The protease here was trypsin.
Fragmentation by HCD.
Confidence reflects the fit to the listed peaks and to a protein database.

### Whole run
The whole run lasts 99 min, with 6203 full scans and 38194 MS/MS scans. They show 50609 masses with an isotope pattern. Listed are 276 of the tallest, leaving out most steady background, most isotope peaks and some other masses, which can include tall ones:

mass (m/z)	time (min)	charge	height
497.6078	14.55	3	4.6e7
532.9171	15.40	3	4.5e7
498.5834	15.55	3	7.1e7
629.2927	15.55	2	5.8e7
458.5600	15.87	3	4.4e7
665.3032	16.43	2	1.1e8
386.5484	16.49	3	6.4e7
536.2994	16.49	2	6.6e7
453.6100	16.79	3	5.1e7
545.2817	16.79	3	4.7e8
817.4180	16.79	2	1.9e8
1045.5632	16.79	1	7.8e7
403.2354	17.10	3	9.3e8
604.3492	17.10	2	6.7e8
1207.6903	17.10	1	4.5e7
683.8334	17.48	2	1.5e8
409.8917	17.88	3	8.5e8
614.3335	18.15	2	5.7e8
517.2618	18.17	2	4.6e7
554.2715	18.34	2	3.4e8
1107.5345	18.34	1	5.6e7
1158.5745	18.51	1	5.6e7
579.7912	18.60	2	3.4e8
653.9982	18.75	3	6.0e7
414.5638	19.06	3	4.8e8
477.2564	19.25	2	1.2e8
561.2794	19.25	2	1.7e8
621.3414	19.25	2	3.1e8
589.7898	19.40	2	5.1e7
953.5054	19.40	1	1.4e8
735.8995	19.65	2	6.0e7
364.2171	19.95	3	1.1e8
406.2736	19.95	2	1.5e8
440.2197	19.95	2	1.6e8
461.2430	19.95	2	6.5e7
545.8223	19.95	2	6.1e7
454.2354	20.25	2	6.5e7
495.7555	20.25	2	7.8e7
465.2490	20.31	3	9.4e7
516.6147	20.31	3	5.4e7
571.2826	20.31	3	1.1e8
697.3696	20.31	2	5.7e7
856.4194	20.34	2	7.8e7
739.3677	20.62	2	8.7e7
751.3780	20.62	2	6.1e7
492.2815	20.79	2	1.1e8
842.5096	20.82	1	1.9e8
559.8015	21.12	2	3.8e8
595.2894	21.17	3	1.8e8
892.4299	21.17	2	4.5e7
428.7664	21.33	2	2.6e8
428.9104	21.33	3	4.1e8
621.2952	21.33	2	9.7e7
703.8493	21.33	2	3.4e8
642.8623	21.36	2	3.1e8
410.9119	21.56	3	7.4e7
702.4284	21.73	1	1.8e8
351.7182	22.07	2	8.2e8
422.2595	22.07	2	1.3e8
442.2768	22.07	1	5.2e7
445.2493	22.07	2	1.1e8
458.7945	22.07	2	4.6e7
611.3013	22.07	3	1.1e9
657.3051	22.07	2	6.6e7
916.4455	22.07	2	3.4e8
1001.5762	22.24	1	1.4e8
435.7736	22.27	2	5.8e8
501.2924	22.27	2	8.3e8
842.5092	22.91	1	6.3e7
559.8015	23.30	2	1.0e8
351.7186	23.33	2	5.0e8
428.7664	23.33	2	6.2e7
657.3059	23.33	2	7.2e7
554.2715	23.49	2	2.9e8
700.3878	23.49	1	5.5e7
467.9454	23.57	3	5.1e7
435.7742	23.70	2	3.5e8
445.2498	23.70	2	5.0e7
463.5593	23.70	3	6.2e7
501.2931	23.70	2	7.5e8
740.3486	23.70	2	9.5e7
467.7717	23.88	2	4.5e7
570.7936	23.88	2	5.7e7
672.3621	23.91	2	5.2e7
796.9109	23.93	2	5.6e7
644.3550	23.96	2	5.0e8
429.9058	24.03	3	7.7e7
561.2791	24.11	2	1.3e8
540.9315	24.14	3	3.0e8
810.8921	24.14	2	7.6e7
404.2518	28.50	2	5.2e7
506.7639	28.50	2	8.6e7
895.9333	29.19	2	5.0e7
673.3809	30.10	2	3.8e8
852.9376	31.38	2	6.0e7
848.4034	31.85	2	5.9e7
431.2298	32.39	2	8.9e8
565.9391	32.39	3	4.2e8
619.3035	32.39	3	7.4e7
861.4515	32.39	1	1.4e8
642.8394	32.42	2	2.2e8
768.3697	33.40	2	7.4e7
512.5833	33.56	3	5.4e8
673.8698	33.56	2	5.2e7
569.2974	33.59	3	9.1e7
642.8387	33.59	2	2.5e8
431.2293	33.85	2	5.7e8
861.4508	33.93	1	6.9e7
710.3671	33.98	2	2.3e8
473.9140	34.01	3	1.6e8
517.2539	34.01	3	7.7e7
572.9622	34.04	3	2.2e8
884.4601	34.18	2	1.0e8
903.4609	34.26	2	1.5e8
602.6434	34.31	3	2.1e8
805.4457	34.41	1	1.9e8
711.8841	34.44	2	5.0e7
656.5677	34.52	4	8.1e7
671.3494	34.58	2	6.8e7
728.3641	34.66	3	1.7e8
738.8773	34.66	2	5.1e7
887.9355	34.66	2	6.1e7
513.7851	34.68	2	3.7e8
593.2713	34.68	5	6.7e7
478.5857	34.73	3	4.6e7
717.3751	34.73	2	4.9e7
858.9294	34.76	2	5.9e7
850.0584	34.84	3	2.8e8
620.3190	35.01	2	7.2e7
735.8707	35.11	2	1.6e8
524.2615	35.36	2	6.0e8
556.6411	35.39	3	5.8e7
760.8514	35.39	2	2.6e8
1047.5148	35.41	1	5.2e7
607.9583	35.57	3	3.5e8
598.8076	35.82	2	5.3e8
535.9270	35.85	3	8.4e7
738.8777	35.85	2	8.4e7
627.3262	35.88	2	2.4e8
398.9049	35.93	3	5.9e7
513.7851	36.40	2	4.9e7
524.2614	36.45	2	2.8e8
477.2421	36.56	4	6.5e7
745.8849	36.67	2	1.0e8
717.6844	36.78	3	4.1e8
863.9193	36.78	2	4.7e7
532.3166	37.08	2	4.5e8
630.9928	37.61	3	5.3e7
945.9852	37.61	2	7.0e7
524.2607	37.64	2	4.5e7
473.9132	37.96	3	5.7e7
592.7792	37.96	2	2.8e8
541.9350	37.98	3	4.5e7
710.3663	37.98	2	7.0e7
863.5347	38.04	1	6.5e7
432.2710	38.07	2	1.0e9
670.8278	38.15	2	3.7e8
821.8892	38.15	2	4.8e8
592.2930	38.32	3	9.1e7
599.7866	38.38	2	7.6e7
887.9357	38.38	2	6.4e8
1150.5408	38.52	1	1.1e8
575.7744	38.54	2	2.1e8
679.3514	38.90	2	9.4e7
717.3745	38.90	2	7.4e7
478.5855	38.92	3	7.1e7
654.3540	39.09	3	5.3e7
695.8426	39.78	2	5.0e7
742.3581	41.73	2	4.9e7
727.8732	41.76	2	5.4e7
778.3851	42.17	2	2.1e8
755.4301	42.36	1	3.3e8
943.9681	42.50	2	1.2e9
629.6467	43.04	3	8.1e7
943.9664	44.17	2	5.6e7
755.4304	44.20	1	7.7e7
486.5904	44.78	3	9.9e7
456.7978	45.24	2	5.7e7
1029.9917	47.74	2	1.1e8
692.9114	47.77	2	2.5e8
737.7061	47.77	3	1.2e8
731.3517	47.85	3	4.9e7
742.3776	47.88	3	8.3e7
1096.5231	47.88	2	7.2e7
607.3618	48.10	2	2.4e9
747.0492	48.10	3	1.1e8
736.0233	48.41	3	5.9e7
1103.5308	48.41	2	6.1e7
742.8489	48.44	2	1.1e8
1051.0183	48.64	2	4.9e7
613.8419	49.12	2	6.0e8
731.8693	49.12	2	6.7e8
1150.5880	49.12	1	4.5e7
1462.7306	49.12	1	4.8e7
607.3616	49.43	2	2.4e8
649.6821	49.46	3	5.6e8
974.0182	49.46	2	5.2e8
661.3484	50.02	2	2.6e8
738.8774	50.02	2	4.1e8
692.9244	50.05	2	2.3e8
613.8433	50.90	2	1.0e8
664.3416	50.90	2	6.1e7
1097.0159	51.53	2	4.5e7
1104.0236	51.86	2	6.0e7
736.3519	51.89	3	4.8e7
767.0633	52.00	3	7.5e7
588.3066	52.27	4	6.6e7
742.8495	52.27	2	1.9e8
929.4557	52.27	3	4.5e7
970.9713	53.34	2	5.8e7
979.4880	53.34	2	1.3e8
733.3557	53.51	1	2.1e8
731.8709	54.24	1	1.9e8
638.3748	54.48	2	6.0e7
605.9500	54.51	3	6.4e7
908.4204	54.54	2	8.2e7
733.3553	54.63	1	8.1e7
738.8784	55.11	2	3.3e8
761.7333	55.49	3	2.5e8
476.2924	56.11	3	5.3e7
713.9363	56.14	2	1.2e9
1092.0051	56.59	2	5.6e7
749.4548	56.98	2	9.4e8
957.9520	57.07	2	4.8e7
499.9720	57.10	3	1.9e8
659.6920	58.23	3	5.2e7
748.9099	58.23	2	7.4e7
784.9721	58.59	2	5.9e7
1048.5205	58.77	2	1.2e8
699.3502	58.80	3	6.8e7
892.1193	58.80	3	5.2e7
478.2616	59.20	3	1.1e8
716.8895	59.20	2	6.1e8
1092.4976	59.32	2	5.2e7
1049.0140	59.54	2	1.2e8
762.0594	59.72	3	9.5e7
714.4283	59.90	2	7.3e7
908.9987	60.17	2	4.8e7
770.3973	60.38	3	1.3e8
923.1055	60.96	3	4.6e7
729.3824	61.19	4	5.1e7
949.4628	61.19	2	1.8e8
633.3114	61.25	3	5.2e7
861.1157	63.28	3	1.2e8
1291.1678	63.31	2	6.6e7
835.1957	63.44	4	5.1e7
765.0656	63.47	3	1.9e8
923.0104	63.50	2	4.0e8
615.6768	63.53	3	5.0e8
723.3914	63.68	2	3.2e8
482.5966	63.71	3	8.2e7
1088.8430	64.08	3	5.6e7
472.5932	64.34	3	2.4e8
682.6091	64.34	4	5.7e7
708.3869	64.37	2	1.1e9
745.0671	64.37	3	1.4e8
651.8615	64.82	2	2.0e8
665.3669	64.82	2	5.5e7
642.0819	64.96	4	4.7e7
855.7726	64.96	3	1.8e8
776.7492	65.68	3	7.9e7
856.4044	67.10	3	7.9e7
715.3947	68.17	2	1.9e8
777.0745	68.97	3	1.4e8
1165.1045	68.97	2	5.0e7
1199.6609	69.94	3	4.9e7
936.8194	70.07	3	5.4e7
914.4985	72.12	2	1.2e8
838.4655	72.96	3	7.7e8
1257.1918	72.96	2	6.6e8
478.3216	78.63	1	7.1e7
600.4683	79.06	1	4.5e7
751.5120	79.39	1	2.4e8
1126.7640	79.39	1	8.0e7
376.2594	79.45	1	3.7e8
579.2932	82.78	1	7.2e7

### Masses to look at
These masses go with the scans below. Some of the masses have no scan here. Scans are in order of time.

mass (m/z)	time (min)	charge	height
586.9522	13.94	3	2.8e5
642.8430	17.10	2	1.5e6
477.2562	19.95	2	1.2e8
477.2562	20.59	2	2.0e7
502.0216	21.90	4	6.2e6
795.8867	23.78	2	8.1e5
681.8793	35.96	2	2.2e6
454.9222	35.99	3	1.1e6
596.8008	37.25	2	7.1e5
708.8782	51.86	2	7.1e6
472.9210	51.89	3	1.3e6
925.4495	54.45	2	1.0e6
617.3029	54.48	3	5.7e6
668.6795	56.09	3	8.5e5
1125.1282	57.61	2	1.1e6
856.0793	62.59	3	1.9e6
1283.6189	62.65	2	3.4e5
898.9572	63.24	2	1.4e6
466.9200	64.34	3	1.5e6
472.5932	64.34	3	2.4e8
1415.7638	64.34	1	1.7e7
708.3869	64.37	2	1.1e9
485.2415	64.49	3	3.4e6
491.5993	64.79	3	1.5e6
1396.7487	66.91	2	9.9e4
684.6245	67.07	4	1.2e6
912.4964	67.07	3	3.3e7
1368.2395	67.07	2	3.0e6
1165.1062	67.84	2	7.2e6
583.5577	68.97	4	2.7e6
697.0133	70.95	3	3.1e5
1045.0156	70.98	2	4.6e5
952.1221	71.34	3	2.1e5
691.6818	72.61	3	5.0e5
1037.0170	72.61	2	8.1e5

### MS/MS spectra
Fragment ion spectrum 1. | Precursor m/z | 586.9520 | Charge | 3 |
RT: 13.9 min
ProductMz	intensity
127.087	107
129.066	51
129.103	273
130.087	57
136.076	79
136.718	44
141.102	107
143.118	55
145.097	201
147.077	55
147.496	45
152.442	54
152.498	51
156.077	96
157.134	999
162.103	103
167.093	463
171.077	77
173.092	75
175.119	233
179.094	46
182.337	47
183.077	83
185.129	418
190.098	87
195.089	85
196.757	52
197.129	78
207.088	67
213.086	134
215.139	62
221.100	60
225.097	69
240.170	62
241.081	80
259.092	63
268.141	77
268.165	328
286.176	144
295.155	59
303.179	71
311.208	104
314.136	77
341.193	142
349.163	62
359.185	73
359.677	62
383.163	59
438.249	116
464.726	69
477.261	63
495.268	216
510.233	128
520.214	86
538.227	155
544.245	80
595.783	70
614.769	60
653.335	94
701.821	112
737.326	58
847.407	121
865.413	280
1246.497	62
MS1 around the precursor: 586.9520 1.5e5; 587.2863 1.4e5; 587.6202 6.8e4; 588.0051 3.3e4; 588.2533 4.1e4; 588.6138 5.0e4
Top hit: ALTAPDTSHPN(deam)GTPNHK (prob. 0.90)
Marked peaks: y1-H2O+ at 129.103, y1-NH3+ at 130.087, a2+ at 157.134, b2+ at 185.129, b3-H2O+ at 268.165, b3+ at 286.176, PDT internal at 314.136, PNH internal at 349.163, y4+ at 495.268, PDTSH internal at 538.227, y11++ at 595.783, y6+ at 653.335, y13++ at 701.821, y8-H2O+ at 847.407, y8+ at 865.413

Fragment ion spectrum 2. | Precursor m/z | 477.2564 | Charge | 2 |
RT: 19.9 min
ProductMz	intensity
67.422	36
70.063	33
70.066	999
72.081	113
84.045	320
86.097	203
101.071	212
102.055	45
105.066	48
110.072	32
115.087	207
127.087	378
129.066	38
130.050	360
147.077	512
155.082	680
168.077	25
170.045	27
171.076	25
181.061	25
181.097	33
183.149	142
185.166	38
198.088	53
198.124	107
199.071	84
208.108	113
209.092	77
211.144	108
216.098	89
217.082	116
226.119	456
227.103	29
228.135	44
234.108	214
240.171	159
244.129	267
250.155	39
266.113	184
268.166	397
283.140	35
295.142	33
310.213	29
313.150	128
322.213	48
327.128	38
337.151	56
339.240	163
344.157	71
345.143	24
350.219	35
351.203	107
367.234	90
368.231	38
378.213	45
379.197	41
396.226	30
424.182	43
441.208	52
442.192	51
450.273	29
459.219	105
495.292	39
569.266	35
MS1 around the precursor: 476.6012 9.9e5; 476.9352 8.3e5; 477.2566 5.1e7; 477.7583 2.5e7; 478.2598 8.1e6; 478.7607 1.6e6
Top hit: GPLVQPQSQ (prob. 0.99)
Marked peaks: P immonium at 70.066, V immonium at 72.081, Q-NH3 immonium at 84.045, L/I immonium at 86.097, Q immonium at 101.071, a2+ at 127.087, y1-H2O+ at 129.066, y1-NH3+ at 130.050, y1+ at 147.077, b2+ at 155.082, PL-CO internal at 183.149, QP-CO internal at 198.124, PL internal at 211.144, y2-H2O+ at 216.098, y2-NH3+ at 217.082, QP internal at 226.119, VQ internal at 228.135, y2+ at 234.108, a3+ at 240.171, b3-H2O+ at 250.155, b3+ at 268.166, PQS-H2O internal at 295.142, PLV internal at 310.213, PQS internal at 313.150, a4+ at 339.240, y3-H2O+ at 344.157, y3-NH3+ at 345.143, b4+ at 367.234, y4-H2O+ at 441.208, y4-NH3+ at 442.192, y4+ at 459.219, b5+ at 495.292, y5-H2O+ at 569.266

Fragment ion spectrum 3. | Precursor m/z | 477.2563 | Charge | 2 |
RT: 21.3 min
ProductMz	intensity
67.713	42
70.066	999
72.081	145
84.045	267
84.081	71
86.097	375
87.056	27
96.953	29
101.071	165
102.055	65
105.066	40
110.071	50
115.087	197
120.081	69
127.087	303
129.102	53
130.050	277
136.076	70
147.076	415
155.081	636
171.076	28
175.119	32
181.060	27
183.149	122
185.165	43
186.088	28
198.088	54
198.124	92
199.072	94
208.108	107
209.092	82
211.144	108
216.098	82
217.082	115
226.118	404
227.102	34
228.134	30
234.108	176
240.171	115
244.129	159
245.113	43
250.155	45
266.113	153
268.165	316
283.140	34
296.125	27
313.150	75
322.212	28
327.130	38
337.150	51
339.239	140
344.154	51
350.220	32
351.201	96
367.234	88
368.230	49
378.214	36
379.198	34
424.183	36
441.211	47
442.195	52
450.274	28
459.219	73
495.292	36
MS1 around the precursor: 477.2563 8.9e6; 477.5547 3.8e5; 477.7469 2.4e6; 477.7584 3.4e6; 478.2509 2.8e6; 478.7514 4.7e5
The same precursor as scan 2. Recurring here: that scan's b2+, b3+, b4+, b5+, y1+, y2+ and y4+.
Top hit: GPLVQPQSQ (prob. 0.98)
Marked peaks: P immonium at 70.066, V immonium at 72.081, Q-NH3 immonium at 84.045, L/I immonium at 86.097, Q immonium at 101.071, a2+ at 127.087, y1-NH3+ at 130.050, y1+ at 147.076, b2+ at 155.081, PL-CO internal at 183.149, QP-CO internal at 198.124, PL internal at 211.144, y2-H2O+ at 216.098, y2-NH3+ at 217.082, QP internal at 226.118, VQ internal at 228.134, y2+ at 234.108, a3+ at 240.171, b3-H2O+ at 250.155, b3+ at 268.165, PQS internal at 313.150, a4+ at 339.239, y3-H2O+ at 344.154, b4+ at 367.234, y4-H2O+ at 441.211, y4-NH3+ at 442.195, y4+ at 459.219, b5+ at 495.292

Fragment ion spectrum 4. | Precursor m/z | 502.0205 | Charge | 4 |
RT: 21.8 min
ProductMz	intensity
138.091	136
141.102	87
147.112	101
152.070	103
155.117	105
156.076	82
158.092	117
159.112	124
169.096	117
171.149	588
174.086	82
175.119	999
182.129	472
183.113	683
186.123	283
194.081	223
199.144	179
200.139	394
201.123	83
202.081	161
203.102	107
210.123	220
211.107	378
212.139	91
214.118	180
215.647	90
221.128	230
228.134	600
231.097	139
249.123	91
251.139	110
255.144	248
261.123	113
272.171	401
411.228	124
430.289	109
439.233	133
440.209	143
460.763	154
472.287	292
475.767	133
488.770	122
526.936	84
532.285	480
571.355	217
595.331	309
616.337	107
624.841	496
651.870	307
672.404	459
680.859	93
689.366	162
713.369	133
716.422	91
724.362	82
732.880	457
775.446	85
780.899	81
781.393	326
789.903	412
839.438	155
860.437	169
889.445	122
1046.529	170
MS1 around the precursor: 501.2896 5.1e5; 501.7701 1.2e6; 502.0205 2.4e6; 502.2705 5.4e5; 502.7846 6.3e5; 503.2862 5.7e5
Top hit: VQVVNSEGKSVFNGEVRR with an M+1 precursor (prob. 0.99)
Marked peaks: y1-NH3+ at 158.092, VV-CO internal at 171.149, NS-CO internal at 174.086, y1+ at 175.119, GK internal at 186.123, VV internal at 199.144, a2+ at 200.139, NS internal at 202.081, b2-H2O+ at 210.123, b2-NH3+ at 211.107, VN internal at 214.118, y3++ at 215.647, b2+ at 228.134, y3+ at 430.289, y7++ at 439.233, y8++ at 488.770, y14+++ at 526.936, y9++ at 532.285, y11-NH3++ at 616.337, y11++ at 624.841, y12-NH3++ at 680.859, y12++ at 689.366, y6-NH3+ at 713.369, y13-NH3++ at 724.362, y13++ at 732.880, y14-H2O++ at 780.899, y14-NH3++ at 781.393, y14++ at 789.903, y15++ at 839.438, y7-NH3+ at 860.437, y9-NH3+ at 1046.529

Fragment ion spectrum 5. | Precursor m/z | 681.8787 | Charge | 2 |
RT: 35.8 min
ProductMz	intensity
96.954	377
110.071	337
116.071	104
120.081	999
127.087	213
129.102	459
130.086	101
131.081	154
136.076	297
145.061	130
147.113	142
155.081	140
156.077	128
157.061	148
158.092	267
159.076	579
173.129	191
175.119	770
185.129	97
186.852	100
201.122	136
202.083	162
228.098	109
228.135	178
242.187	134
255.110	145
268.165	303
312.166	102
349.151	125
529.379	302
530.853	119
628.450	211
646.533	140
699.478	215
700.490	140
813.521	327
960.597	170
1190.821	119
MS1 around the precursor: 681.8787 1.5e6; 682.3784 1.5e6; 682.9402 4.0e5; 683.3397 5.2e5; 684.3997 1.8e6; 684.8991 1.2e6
Top hit: SNSNFNAVILKR (prob. 0.98)
Marked peaks: F immonium at 120.081, y1-NH3+ at 158.092, y1+ at 175.119, b2+ at 202.083, SNF internal at 349.151, y4+ at 529.379, y5+ at 628.450, y6+ at 699.478, y7+ at 813.521, y8+ at 960.597

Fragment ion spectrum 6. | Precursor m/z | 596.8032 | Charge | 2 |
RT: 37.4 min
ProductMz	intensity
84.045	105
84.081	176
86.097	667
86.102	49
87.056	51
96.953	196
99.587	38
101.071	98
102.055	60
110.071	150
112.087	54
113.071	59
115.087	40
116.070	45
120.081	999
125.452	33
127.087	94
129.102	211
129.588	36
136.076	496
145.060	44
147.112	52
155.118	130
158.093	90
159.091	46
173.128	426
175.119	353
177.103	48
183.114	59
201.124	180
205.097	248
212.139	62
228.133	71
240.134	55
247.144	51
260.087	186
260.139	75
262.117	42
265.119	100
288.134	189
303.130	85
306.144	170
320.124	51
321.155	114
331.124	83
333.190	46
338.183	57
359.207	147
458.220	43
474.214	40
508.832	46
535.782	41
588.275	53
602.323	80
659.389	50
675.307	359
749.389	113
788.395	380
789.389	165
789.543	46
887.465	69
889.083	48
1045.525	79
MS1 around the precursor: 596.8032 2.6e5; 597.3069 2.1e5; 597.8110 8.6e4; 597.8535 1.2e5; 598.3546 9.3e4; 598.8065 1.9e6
Top hit: FGTVISSYYR (prob. 0.99)
Marked peaks: L/I immonium at 86.097, R-NH3 immonium at 112.087, F immonium at 120.081, Y immonium at 136.076, y1-NH3+ at 158.093, TV-CO internal at 173.128, y1+ at 175.119, a2+ at 177.103, TV-H2O internal at 183.114, TV internal at 201.124, b2+ at 205.097, b3-H2O+ at 288.134, b3+ at 306.144, y2-NH3+ at 321.155, y2+ at 338.183, y4+ at 588.275, y5+ at 675.307, y6+ at 788.395, y7+ at 887.465, y9+ at 1045.525

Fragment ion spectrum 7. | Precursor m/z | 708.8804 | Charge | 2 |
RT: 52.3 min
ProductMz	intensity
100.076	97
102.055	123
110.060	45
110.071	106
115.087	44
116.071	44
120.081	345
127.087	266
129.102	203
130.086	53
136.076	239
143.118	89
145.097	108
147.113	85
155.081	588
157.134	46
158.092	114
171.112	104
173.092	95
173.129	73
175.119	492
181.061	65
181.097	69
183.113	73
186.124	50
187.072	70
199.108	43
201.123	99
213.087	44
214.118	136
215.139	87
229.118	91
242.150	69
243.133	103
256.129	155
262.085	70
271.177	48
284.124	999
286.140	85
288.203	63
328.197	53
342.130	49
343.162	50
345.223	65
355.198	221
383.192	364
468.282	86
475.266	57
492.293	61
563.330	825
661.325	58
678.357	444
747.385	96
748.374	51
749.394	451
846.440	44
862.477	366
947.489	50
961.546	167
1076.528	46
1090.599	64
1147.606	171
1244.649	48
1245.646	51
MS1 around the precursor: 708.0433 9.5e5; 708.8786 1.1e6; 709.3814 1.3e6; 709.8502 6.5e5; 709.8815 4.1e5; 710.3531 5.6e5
Top hit: ATPGEVLAN(deam)AFGLR (prob. 0.99)
Marked peaks: E immonium at 102.055, F immonium at 120.081, GL-CO internal at 143.118, a2+ at 145.097, b2-H2O+ at 155.081, y1-NH3+ at 158.092, GL internal at 171.112, b2+ at 173.092, y1+ at 175.119, TP-H2O internal at 181.097, GE internal at 187.072, TP internal at 199.108, EV-CO internal at 201.123, EV internal at 229.118, a3+ at 242.150, TPG internal at 256.129, y2-NH3+ at 271.177, PGE internal at 284.124, GEV internal at 286.140, y2+ at 288.203, y3-NH3+ at 328.197, y3+ at 345.223, PGEV internal at 383.192, y4-NH3+ at 475.266, y4+ at 492.293, y5+ at 563.330, y6-NH3+ at 661.325, y6+ at 678.357, y7+ at 749.394, y8+ at 862.477, y9+ at 961.546, y10+ at 1090.599, y11+ at 1147.606

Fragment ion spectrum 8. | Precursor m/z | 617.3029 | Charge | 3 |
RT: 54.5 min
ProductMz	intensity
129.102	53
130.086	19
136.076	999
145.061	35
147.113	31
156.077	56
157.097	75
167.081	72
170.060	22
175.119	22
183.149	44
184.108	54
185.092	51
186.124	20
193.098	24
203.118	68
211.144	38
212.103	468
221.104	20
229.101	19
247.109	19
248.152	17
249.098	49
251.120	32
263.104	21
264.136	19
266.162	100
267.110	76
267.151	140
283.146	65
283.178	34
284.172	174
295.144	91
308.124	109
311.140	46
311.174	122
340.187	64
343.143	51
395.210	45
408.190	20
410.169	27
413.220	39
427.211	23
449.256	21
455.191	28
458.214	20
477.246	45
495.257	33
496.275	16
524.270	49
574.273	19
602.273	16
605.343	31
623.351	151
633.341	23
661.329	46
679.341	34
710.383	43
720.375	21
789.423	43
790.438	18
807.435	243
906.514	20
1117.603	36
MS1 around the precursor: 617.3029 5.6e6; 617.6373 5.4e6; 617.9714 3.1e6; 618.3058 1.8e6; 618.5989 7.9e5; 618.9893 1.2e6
Top hit: SGYFFMPNVPSPIEHK (prob. 0.99)
Marked peaks: y1-H2O+ at 129.102, y1-NH3+ at 130.086, Y immonium at 136.076, b2+ at 145.061, y1+ at 147.113, PS-CO internal at 157.097, PS-H2O internal at 167.081, PI-CO internal at 183.149, PN-CO internal at 184.108, PS internal at 185.092, PI internal at 211.144, PN internal at 212.103, MP internal at 229.101, EH-H2O internal at 249.098, y2-H2O+ at 266.162, EH internal at 267.110, FF-CO internal at 267.151, YF-CO internal at 283.146, y2+ at 284.172, FF internal at 295.144, b3+ at 308.124, YF internal at 311.140, PNV internal at 311.174, PIE internal at 340.187, MPN internal at 343.143, b4+ at 455.191, PIEH internal at 477.246, PNVPS internal at 495.257, PSPIE internal at 524.270, y5-H2O+ at 605.343, y5+ at 623.351, PSPIEH internal at 661.329, y6+ at 710.383, y7-H2O+ at 789.423, y7+ at 807.435, y10+ at 1117.603

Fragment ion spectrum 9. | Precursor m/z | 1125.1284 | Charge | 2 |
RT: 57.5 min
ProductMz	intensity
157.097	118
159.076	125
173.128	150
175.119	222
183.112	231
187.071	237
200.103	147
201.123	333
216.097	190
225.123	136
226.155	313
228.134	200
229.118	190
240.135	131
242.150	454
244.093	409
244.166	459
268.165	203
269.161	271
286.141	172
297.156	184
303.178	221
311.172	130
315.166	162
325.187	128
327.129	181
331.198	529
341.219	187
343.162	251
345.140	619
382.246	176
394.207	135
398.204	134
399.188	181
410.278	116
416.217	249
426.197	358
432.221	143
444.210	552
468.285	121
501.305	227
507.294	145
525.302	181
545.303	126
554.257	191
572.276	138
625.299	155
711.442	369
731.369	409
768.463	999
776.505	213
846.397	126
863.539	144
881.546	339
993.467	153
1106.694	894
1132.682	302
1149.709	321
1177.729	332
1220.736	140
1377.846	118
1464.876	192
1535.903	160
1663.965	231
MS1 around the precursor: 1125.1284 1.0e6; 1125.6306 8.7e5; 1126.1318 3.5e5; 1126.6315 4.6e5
Top hit: (cam)-VTGGDVGAASSLAPKIGPLGLSPK (prob. 0.55) / VTGGD(cam)VGAASSLAPKIGPLGLSPK (prob. 0.15)
The fragments leave the site open.
Marked peaks, taking the likeliest candidate: b1+ at 157.097, GAA internal at 200.103, TGG internal at 216.097, y2-H2O+ at 226.155, VGA internal at 228.134, b2-H2O+ at 240.135, y2+ at 244.166, IGP internal at 268.165, b3-H2O+ at 297.156, b3+ at 315.166, GPLG internal at 325.187, y3+ at 331.198, DVGA internal at 343.162, LAPK internal at 410.278, PLGLS internal at 468.285, y5+ at 501.305, b7-H2O+ at 625.299, y7+ at 711.442, y8+ at 768.463, y9-H2O+ at 863.539, y9+ at 881.546, y11+ at 1106.694, y12+ at 1177.729, y14+ at 1377.846, y15+ at 1464.876, y16+ at 1535.903, y18+ at 1663.965

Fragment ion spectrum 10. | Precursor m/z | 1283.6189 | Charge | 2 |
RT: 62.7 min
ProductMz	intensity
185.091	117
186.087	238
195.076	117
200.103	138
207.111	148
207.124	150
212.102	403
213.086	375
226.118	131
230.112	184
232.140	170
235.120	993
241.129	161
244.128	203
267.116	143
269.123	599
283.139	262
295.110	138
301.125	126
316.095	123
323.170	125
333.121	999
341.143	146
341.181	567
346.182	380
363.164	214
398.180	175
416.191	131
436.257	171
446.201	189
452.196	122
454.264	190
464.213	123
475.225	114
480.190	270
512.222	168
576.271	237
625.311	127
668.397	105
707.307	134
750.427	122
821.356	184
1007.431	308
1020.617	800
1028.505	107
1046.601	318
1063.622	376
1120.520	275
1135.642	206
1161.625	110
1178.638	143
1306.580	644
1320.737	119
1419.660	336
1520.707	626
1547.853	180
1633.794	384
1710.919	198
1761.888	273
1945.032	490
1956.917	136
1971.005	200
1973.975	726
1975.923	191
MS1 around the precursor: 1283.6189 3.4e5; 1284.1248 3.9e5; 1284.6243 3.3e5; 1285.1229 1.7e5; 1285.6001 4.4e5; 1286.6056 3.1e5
Top hit: YAQTEPDKLTLGEIWNMTEGNR (prob. 0.99)
Marked peaks: a2+ at 207.111, PDK internal at 341.181, y3+ at 346.182, b3+ at 363.164, b4-H2O+ at 446.201, PDKL internal at 454.264, b4+ at 464.213, y4+ at 475.225, y5+ at 576.271, PDKLTL internal at 668.397, y6+ at 707.307, y7+ at 821.356, y8+ at 1007.431, b9-H2O+ at 1028.505, y9+ at 1120.520, y11+ at 1306.580, y12+ at 1419.660, y13+ at 1520.707, y14+ at 1633.794, y15+ at 1761.888, y17+ at 1973.975

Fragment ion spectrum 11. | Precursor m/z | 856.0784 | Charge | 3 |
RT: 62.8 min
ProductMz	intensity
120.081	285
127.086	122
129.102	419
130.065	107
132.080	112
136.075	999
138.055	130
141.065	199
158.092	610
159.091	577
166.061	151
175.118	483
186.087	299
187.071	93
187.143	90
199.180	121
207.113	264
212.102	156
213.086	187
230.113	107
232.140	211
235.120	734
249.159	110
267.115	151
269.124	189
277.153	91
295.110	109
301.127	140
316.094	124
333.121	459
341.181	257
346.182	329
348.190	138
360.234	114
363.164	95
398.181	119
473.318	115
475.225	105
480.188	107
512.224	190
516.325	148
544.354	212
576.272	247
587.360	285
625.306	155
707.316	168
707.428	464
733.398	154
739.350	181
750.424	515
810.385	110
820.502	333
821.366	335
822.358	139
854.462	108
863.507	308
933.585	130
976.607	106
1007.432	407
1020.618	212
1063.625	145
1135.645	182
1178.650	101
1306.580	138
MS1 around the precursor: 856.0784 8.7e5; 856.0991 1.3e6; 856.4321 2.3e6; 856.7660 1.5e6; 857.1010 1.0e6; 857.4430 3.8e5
Same neutral mass as scan 10, at another charge and at about the same time. The peaks in common include that scan's b3+, y3+, y4+, y5+, y6+, y8+ and y11+.
Top hit: YAQTEPDKLTLGEIWNMTEGNR (prob. 0.90)
Marked peaks: Y immonium at 136.075, y1-NH3+ at 158.092, W immonium at 159.091, y1+ at 175.118, a2+ at 207.113, PDK internal at 341.181, y3+ at 346.182, b3+ at 363.164, y4+ at 475.225, y5+ at 576.272, y6+ at 707.316, y8+ at 1007.432, y11+ at 1306.580

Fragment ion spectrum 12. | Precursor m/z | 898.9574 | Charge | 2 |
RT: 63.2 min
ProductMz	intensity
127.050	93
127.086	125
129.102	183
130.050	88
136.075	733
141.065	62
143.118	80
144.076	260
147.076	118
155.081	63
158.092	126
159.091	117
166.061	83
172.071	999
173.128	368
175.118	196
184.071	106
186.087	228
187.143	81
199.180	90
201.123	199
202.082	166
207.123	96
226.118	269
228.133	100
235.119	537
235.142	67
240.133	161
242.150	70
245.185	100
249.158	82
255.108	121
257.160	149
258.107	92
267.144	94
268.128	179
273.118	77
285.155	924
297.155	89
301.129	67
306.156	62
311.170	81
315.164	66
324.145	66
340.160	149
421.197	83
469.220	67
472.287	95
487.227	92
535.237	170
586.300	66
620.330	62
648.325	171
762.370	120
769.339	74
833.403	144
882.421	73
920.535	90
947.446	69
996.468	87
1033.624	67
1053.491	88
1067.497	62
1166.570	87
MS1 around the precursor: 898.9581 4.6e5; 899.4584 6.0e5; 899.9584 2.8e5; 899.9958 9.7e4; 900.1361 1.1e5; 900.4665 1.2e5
Top hit: NGIYAPHWNINANSLL (prob. 0.65)
Marked peaks: Y immonium at 136.075, a2+ at 144.076, W immonium at 159.091, b2+ at 172.071, y2+ at 245.185, ANS-H2O internal at 255.108, a3+ at 257.160, b3-H2O+ at 267.144, b3-NH3+ at 268.128, ANS internal at 273.118, b3+ at 285.155, NSL-H2O internal at 297.155, APH internal at 306.156, NSL internal at 315.164, PHW internal at 421.197, YAPH internal at 469.220, PHWN internal at 535.237, PHWNI internal at 648.325, PHWNIN internal at 762.370, b15++ at 833.403, b9+ at 1053.491, b10+ at 1166.570

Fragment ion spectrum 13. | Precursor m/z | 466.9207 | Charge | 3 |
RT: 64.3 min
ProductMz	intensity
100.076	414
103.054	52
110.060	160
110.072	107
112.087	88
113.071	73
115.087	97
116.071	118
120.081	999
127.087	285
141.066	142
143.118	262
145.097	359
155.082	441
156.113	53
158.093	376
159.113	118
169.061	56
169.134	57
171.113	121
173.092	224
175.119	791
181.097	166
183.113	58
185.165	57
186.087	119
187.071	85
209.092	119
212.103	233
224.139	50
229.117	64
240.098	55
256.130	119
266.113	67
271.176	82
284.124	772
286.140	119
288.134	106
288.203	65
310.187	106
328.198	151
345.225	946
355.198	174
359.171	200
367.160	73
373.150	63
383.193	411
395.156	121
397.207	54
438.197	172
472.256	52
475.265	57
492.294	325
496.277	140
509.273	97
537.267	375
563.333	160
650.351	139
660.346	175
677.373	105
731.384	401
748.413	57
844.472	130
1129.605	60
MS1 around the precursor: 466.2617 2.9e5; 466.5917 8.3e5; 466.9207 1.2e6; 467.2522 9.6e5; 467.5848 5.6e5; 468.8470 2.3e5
Top hit: no confident match

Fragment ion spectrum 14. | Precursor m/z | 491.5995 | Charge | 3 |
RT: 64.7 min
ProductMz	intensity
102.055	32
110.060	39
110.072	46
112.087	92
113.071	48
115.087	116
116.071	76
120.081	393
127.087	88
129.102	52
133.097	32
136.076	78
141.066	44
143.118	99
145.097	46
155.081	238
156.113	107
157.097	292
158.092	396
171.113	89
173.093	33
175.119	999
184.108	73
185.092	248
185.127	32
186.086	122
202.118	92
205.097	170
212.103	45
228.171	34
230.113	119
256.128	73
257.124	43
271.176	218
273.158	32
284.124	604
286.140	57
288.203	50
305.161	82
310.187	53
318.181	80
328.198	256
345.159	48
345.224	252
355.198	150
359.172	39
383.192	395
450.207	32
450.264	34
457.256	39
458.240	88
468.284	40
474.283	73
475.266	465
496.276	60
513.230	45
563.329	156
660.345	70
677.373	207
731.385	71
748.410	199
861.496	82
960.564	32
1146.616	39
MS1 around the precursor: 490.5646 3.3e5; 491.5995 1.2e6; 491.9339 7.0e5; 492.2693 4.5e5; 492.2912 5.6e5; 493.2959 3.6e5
Against scan 7, the neutral mass is about 56.03 Da heavier. Recurring here: that scan's y1+, y2+, y3+ and y5+. Shifted by that mass: scan 7's y10+ to 1146.616 (y11+ here).
Top hit: (cam)-ATPGEVLANAFGLR (prob. 0.70)
Marked peaks: E immonium at 102.055, R-NH3 immonium at 112.087, F immonium at 120.081, PG-CO internal at 127.087, GL-CO internal at 143.118, PG internal at 155.081, y1-NH3+ at 158.092, GL internal at 171.113, y1+ at 175.119, LA internal at 185.127, AN internal at 186.086, a2+ at 202.118, FG internal at 205.097, b2-H2O+ at 212.103, b2+ at 230.113, TPG internal at 256.128, ANA internal at 257.124, y2-NH3+ at 271.176, PGE internal at 284.124, GEV internal at 286.140, y2+ at 288.203, FGL internal at 318.181, y3-NH3+ at 328.198, y3+ at 345.224, PGEV internal at 383.192, y4-H2O+ at 474.283, y4-NH3+ at 475.266, PGEVL internal at 496.276, b5+ at 513.230, y5+ at 563.329, y6-NH3+ at 660.345, y6+ at 677.373, y7-NH3+ at 731.385, y7+ at 748.410, y8+ at 861.496, y9+ at 960.564, y11+ at 1146.616

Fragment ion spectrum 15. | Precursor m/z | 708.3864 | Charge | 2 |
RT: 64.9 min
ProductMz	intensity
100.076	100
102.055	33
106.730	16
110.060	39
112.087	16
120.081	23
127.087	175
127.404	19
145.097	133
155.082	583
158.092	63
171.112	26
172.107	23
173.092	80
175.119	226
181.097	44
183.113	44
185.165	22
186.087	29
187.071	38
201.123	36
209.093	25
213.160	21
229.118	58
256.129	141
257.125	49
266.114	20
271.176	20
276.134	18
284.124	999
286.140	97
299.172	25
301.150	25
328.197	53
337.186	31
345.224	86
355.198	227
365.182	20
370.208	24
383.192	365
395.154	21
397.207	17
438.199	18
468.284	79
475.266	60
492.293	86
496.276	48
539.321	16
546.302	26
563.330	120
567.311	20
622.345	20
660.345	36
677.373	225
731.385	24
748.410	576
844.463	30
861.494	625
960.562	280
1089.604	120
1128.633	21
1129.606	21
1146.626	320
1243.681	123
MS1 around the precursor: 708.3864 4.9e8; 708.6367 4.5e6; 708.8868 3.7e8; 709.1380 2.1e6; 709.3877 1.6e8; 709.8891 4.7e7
Against scan 7, this peptide measures about 0.99 Da lighter. The peaks in common include scan 7's b2+, y1+, y3+, y4+ and y5+. Shifted by that mass: that scan's y6+ to 677.373, y7+ to 748.410, y8+ to 861.494, y9+ to 960.562, y10+ to 1089.604.
Top hit: ATPGEVLANAFGLR (prob. 0.98)
Marked peaks: E immonium at 102.055, R-NH3 immonium at 112.087, F immonium at 120.081, a2+ at 145.097, b2-H2O+ at 155.082, y1-NH3+ at 158.092, GL internal at 171.112, b2+ at 173.092, y1+ at 175.119, VL-CO internal at 185.165, AN internal at 186.087, GE internal at 187.071, EV-CO internal at 201.123, VL internal at 213.160, EV internal at 229.118, TPG internal at 256.129, ANA internal at 257.125, PGE-H2O internal at 266.114, y2-NH3+ at 271.176, AFG internal at 276.134, PGE internal at 284.124, GEV internal at 286.140, LAN internal at 299.172, y3-NH3+ at 328.197, y3+ at 345.224, LANA internal at 370.208, PGEV internal at 383.192, b5-H2O+ at 438.199, y4-NH3+ at 475.266, y4+ at 492.293, PGEVL internal at 496.276, y5-NH3+ at 546.302, y5+ at 563.330, PGEVLA internal at 567.311, y12++ at 622.345, y6-NH3+ at 660.345, y6+ at 677.373, y7-NH3+ at 731.385, y7+ at 748.410, y8-NH3+ at 844.463, y8+ at 861.494, y9+ at 960.562, y10+ at 1089.604, y11-NH3+ at 1129.606, y11+ at 1146.626, y12+ at 1243.681

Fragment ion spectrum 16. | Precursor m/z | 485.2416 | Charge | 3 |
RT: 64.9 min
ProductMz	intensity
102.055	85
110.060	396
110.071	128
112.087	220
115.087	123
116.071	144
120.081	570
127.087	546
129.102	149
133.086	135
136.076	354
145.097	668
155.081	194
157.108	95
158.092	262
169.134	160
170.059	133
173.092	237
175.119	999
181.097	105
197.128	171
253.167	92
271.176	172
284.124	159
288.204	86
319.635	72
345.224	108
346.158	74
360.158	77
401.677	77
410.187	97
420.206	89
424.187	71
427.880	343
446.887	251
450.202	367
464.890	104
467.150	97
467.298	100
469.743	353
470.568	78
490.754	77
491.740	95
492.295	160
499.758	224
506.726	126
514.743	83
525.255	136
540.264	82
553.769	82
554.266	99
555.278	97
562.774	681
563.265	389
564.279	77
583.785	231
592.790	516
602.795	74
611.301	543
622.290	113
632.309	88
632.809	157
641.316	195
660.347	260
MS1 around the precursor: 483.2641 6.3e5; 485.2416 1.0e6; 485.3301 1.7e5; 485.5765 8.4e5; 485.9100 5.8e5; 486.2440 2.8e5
Against scan 15, the neutral mass is about 37.94 Da heavier. Shared peaks include scan 15's b2+, y1+, y3+ and y4+. Moved by the same mass, divided by the ion's charge: scan 15's y12++ to 641.316.
Top hit: ATPGEVLANAFGLR, carrying a calcium ion in place of two protons (+37.947 Da) at an undetermined site (prob. 0.90)
Marked peaks: R-NH3 immonium at 112.087, F immonium at 120.081, a2+ at 145.097, b2-H2O+ at 155.081, y1-H2O+ at 157.108, y1-NH3+ at 158.092, b2+ at 173.092, y1+ at 175.119, y2-NH3+ at 271.176, y2+ at 288.204, y3+ at 345.224, y12+++ at 427.880, y4+ at 492.295, y10-H2O++ at 555.278, y10++ at 564.279, y11-H2O++ at 583.785, y11++ at 592.790, y12-H2O++ at 632.309, y12-NH3++ at 632.809, y12++ at 641.316, y6-NH3+ at 660.347

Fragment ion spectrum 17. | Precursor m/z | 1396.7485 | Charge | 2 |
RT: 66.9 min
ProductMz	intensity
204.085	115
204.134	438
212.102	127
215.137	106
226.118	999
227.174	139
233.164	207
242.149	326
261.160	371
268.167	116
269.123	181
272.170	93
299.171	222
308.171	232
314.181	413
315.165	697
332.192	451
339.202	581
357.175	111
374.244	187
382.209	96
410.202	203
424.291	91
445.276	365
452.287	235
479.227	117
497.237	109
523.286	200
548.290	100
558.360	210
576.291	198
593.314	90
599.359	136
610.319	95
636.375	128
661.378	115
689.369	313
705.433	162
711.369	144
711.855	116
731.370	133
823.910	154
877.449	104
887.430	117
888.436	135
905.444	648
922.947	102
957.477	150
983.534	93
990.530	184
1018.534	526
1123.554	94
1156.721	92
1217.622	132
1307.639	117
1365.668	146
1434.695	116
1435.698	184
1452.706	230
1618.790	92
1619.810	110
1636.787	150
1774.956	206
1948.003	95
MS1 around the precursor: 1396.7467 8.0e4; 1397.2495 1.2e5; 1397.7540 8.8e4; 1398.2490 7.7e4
Top hit: TIDPNGLH(cam)LPSYSPSPQLIFIIQGK (prob. 0.75)
Marked peaks: y2+ at 204.134, b2+ at 215.137, PNG internal at 269.123, IQG internal at 299.171, y3-H2O+ at 314.181, y3-NH3+ at 315.165, y3+ at 332.192, PQL internal at 339.202, LIF internal at 374.244, PNGL internal at 382.209, PSPQ internal at 410.202, y4+ at 445.276, PQLI internal at 452.287, PSPQL internal at 523.286, y5+ at 558.360, PNGLH(cam) internal at 576.291, PNGLH(cam)L internal at 689.369, y6+ at 705.433, b7+ at 711.369, a8+ at 877.449, b8-H2O+ at 887.430, b8-NH3+ at 888.436, b8+ at 905.444, b17-NH3++ at 922.947, a9+ at 990.530, b9+ at 1018.534, y10+ at 1156.721, b12+ at 1365.668, b13-H2O+ at 1434.695, b13-NH3+ at 1435.698, b13+ at 1452.706, b15-H2O+ at 1618.790, b15+ at 1636.787, y16+ at 1774.956

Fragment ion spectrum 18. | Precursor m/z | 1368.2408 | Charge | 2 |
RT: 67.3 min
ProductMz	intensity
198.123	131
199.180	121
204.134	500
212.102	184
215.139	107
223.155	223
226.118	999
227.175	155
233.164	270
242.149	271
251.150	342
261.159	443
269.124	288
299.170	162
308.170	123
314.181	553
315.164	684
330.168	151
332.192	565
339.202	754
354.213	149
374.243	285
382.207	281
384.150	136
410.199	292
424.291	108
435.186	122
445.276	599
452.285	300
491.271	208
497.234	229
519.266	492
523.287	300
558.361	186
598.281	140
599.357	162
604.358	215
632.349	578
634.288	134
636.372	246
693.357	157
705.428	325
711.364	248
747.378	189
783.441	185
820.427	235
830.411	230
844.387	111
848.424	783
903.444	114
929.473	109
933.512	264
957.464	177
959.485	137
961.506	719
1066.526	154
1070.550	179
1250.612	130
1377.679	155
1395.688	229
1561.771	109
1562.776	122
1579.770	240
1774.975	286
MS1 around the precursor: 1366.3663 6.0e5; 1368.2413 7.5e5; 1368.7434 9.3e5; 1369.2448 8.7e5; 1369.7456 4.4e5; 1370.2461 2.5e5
Top hit: TIDPNGLHLPSYSPSPQLIFIIQGK (prob. 0.99)
Marked peaks: y2+ at 204.134, b2+ at 215.139, PNG internal at 269.124, IQG internal at 299.170, GLH internal at 308.170, y3-H2O+ at 314.181, y3-NH3+ at 315.164, b3+ at 330.168, y3+ at 332.192, PQL internal at 339.202, LIF internal at 374.243, PNGL internal at 382.207, DPNG internal at 384.150, PSPQ internal at 410.199, PSYS internal at 435.186, y4+ at 445.276, PQLI internal at 452.285, PNGLH internal at 519.266, PSPQL internal at 523.287, y5+ at 558.361, b6+ at 598.281, PQLIF internal at 599.357, PNGLHL internal at 632.349, PSPQLI internal at 636.372, b7-H2O+ at 693.357, y6+ at 705.428, b7+ at 711.364, a8+ at 820.427, b8-H2O+ at 830.411, b8+ at 848.424, a9+ at 933.512, b18++ at 959.485, b9+ at 961.506, b13-H2O+ at 1377.679, b13+ at 1395.688, b15-H2O+ at 1561.771, b15-H2O+ 13C at 1562.776, b15+ at 1579.770, y16+ at 1774.975

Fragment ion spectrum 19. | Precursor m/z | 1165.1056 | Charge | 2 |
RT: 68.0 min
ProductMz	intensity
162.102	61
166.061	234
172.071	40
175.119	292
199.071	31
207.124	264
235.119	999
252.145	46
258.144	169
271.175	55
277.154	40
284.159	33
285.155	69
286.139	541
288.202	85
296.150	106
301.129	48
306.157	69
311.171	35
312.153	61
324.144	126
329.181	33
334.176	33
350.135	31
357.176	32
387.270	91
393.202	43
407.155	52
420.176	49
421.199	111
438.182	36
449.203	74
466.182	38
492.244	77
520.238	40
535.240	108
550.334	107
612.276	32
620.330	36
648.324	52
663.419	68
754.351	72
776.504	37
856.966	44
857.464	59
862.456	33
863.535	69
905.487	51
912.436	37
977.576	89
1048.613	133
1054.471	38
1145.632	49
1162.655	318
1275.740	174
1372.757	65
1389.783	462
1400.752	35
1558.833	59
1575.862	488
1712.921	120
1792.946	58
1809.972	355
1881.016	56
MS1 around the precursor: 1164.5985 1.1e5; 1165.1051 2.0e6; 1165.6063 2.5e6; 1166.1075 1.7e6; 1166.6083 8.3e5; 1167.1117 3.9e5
Top hit: NGIYAPHWNNNANSLLYVIR (prob. 0.90)
Marked peaks: b2+ at 172.071, y1+ at 175.119, y2-NH3+ at 271.175, b3+ at 285.155, y2+ at 288.202, APH internal at 306.157, GIY internal at 334.176, y3+ at 387.270, PHW internal at 421.199, PHWN internal at 535.240, y4+ at 550.334, y5+ at 663.419, y6+ at 776.504, y7+ at 863.535, y8+ at 977.576, y9+ at 1048.613, y10-NH3+ at 1145.632, y10+ at 1162.655

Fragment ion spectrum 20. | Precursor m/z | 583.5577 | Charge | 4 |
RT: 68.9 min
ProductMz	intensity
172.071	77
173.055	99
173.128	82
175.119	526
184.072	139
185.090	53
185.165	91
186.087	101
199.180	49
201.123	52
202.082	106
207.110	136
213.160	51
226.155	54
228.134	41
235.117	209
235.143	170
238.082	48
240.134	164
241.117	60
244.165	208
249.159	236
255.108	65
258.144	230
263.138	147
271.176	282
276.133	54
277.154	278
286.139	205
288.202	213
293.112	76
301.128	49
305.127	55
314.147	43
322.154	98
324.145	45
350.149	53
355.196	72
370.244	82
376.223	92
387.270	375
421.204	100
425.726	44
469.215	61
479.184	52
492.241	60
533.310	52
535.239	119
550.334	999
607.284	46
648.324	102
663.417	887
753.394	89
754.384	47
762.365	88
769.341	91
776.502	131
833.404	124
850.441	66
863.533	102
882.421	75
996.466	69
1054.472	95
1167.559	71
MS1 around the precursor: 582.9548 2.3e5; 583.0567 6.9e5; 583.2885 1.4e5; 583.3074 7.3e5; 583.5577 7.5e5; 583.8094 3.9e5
Top hit: N(deam)GIYAPHWNNNANSLLYVIR with an M+1 precursor (prob. 0.85)
Marked peaks: b2+ at 173.055, SL-CO internal at 173.128, y1+ at 175.119, NS-H2O internal at 184.072, VI-CO internal at 185.165, NA internal at 186.087, SL internal at 201.123, NS internal at 202.082, VI internal at 213.160, PH internal at 235.117, YV-CO internal at 235.143, IY-CO internal at 249.159, a3+ at 258.144, YV internal at 263.138, y2-NH3+ at 271.176, IY internal at 277.154, b3+ at 286.139, y2+ at 288.202, WN internal at 301.128, HW internal at 324.145, y3-NH3+ at 370.244, LYV internal at 376.223, y3+ at 387.270, YAPH internal at 469.215, y4-NH3+ at 533.310, PHWN internal at 535.239, y4+ at 550.334, y5+ at 663.417, y6+ at 776.502, y7+ at 863.533, b9+ at 1054.472

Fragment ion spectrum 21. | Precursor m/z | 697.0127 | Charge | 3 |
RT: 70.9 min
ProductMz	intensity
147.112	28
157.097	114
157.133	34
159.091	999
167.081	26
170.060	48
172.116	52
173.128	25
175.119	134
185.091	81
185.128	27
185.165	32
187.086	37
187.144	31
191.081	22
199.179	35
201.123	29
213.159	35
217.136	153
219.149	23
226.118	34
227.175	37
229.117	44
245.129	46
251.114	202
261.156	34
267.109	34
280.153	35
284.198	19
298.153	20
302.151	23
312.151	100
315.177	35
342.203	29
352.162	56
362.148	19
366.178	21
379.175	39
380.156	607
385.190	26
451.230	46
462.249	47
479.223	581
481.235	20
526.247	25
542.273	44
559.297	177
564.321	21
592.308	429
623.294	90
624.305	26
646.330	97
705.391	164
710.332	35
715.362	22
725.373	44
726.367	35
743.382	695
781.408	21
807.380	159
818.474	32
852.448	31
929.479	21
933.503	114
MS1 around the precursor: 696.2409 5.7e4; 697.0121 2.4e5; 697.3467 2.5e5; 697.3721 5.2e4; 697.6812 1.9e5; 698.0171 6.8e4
Top hit: (ac)-AHEVILLDYWPSPFGM(ox)R (prob. 0.99)
Marked peaks: PS-CO internal at 157.097, W immonium at 159.091, PS-H2O internal at 167.081, y1+ at 175.119, PS internal at 185.091, VI-CO internal at 185.165, IL-CO internal at 199.179, EV-CO internal at 201.123, VI internal at 213.159, IL internal at 227.175, EV internal at 229.117, PF internal at 245.129, b2+ at 251.114, HE internal at 267.109, y5-CH4SO++ at 280.153, PFG internal at 302.151, y5++ at 312.151, y3-CH4SO+ at 315.177, EVI internal at 342.203, a3+ at 352.162, b3-H2O+ at 362.148, HEV internal at 366.178, y3+ at 379.175, b3+ at 380.156, a4+ at 451.230, b4+ at 479.223, y4+ at 526.247, y5-CH4SO+ at 559.297, b5+ at 592.308, y5+ at 623.294, y6-CH4SO+ at 646.330, b6+ at 705.391, y6+ at 710.332, y7-CH4SO+ at 743.382, y7+ at 807.380, b7+ at 818.474, b8+ at 933.503

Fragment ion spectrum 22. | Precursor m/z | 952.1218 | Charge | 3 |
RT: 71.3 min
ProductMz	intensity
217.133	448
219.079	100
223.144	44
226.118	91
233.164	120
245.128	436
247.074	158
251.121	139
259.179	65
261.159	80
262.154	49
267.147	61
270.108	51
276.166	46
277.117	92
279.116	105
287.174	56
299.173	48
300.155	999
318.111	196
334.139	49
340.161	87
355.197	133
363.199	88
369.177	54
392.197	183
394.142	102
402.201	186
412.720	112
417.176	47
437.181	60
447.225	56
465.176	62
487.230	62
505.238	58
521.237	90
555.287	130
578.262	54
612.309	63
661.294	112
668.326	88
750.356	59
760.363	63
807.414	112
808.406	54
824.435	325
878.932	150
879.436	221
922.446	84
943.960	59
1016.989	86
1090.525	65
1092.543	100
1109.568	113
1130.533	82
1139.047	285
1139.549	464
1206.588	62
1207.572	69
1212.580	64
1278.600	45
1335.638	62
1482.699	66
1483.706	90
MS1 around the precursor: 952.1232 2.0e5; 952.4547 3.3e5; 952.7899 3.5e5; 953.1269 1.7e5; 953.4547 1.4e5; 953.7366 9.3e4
Top hit: IADMFPFFEGTVFENGIDAAYRSTR (prob. 0.99)
Marked peaks: FP-CO internal at 217.133, DM-CO internal at 219.079, FP internal at 245.128, DM internal at 247.074, MF-CO internal at 251.121, y2+ at 276.166, FE internal at 277.117, MF internal at 279.116, b3+ at 300.155, ADM internal at 318.111, FEG internal at 334.139, y3+ at 363.199, FPF internal at 392.197, DMF internal at 394.142, y7++ at 412.720, ADMF internal at 465.176, PFFE internal at 521.237, y10++ at 555.287, b5+ at 578.262, y11++ at 612.309, y13++ at 750.356, y7-NH3+ at 807.414, y7+ at 824.435, y16++ at 878.932, y16++ 13C at 879.436, y18++ at 1016.989, y19++ at 1090.525, y10-NH3+ at 1092.543, y10+ at 1109.568, y20-NH3++ at 1130.533, y20++ at 1139.047, y20++ 13C at 1139.549, y11-NH3+ at 1206.588, y21++ at 1212.580, y13-NH3+ at 1482.699, y13-NH3+ 13C at 1483.706

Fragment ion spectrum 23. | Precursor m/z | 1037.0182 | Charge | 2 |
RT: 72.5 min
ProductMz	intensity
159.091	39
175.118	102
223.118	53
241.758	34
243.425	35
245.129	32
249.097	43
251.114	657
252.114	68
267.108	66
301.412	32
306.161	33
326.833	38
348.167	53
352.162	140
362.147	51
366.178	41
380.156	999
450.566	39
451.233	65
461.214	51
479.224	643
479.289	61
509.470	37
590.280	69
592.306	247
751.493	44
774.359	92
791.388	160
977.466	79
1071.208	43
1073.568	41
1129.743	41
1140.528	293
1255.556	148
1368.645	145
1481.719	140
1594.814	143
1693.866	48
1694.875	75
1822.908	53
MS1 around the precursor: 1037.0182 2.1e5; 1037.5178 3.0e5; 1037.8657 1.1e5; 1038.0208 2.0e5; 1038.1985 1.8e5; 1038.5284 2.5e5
Relative to scan 21, this peptide measures about 15.99 Da lighter. Recurring here: that scan's b2+, b3+, b4+, b5+ and y1+. Shifted by that mass: that scan's y7+ to 791.388.
Top hit: (ac)-AHEVILLDYWPSPFGMR (prob. 0.99)
Marked peaks: W immonium at 159.091, y1+ at 175.118, a2+ at 223.118, PF internal at 245.129, HE-H2O internal at 249.097, b2+ at 251.114, HE internal at 267.108, y2+ at 306.161, HEV-H2O internal at 348.167, a3+ at 352.162, b3-H2O+ at 362.147, HEV internal at 366.178, b3+ at 380.156, b4-H2O+ at 461.214, b4+ at 479.224, y5-NH3+ at 590.280, b5+ at 592.306, y7-NH3+ at 774.359, y7+ at 791.388, y8+ at 977.466, y9+ at 1140.528, y10+ at 1255.556, y11+ at 1368.645, y12+ at 1481.719, y13+ at 1594.814, y14+ at 1693.866, y14+ 13C at 1694.875, y15+ at 1822.908

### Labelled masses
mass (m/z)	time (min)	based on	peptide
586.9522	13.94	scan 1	ALTAPDTSHPN(deam)GTPNHK
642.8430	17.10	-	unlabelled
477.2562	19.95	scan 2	GPLVQPQSQ
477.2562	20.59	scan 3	GPLVQPQSQ
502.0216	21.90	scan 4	VQVVNSEGKSVFNGEVRR with an M+1 precursor
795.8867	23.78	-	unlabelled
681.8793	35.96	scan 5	SNSNFNAVILKR
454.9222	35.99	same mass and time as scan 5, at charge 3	SNSNFNAVILKR
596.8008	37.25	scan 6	FGTVISSYYR
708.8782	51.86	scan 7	ATPGEVLAN(deam)AFGLR
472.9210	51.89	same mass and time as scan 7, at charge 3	ATPGEVLAN(deam)AFGLR
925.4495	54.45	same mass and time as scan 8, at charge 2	SGYFFMPNVPSPIEHK
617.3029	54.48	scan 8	SGYFFMPNVPSPIEHK
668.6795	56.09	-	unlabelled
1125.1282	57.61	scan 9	(cam)-VTGGDVGAASSLAPKIGPLGLSPK (uncertain)
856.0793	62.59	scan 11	YAQTEPDKLTLGEIWNMTEGNR
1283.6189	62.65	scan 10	YAQTEPDKLTLGEIWNMTEGNR
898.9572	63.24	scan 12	NGIYAPHWNINANSLL (uncertain)
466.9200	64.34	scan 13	unlabelled
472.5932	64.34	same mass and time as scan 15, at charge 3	ATPGEVLANAFGLR
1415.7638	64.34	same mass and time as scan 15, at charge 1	ATPGEVLANAFGLR
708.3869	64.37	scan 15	ATPGEVLANAFGLR
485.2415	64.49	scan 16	ATPGEVLANAFGLR plus a calcium ion in place of two protons (+37.947 Da), site not determined
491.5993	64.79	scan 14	(cam)-ATPGEVLANAFGLR (uncertain)
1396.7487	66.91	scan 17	TIDPNGLH(cam)LPSYSPSPQLIFIIQGK (uncertain)
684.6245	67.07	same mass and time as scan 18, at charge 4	TIDPNGLHLPSYSPSPQLIFIIQGK
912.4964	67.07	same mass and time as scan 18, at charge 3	TIDPNGLHLPSYSPSPQLIFIIQGK
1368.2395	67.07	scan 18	TIDPNGLHLPSYSPSPQLIFIIQGK
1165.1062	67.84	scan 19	NGIYAPHWNNNANSLLYVIR
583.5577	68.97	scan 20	N(deam)GIYAPHWNNNANSLLYVIR with an M+1 precursor
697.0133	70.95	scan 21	(ac)-AHEVILLDYWPSPFGM(ox)R
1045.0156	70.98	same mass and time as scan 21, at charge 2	(ac)-AHEVILLDYWPSPFGM(ox)R
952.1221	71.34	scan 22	IADMFPFFEGTVFENGIDAAYRSTR
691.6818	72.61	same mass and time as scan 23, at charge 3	(ac)-AHEVILLDYWPSPFGMR
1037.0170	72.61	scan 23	(ac)-AHEVILLDYWPSPFGMR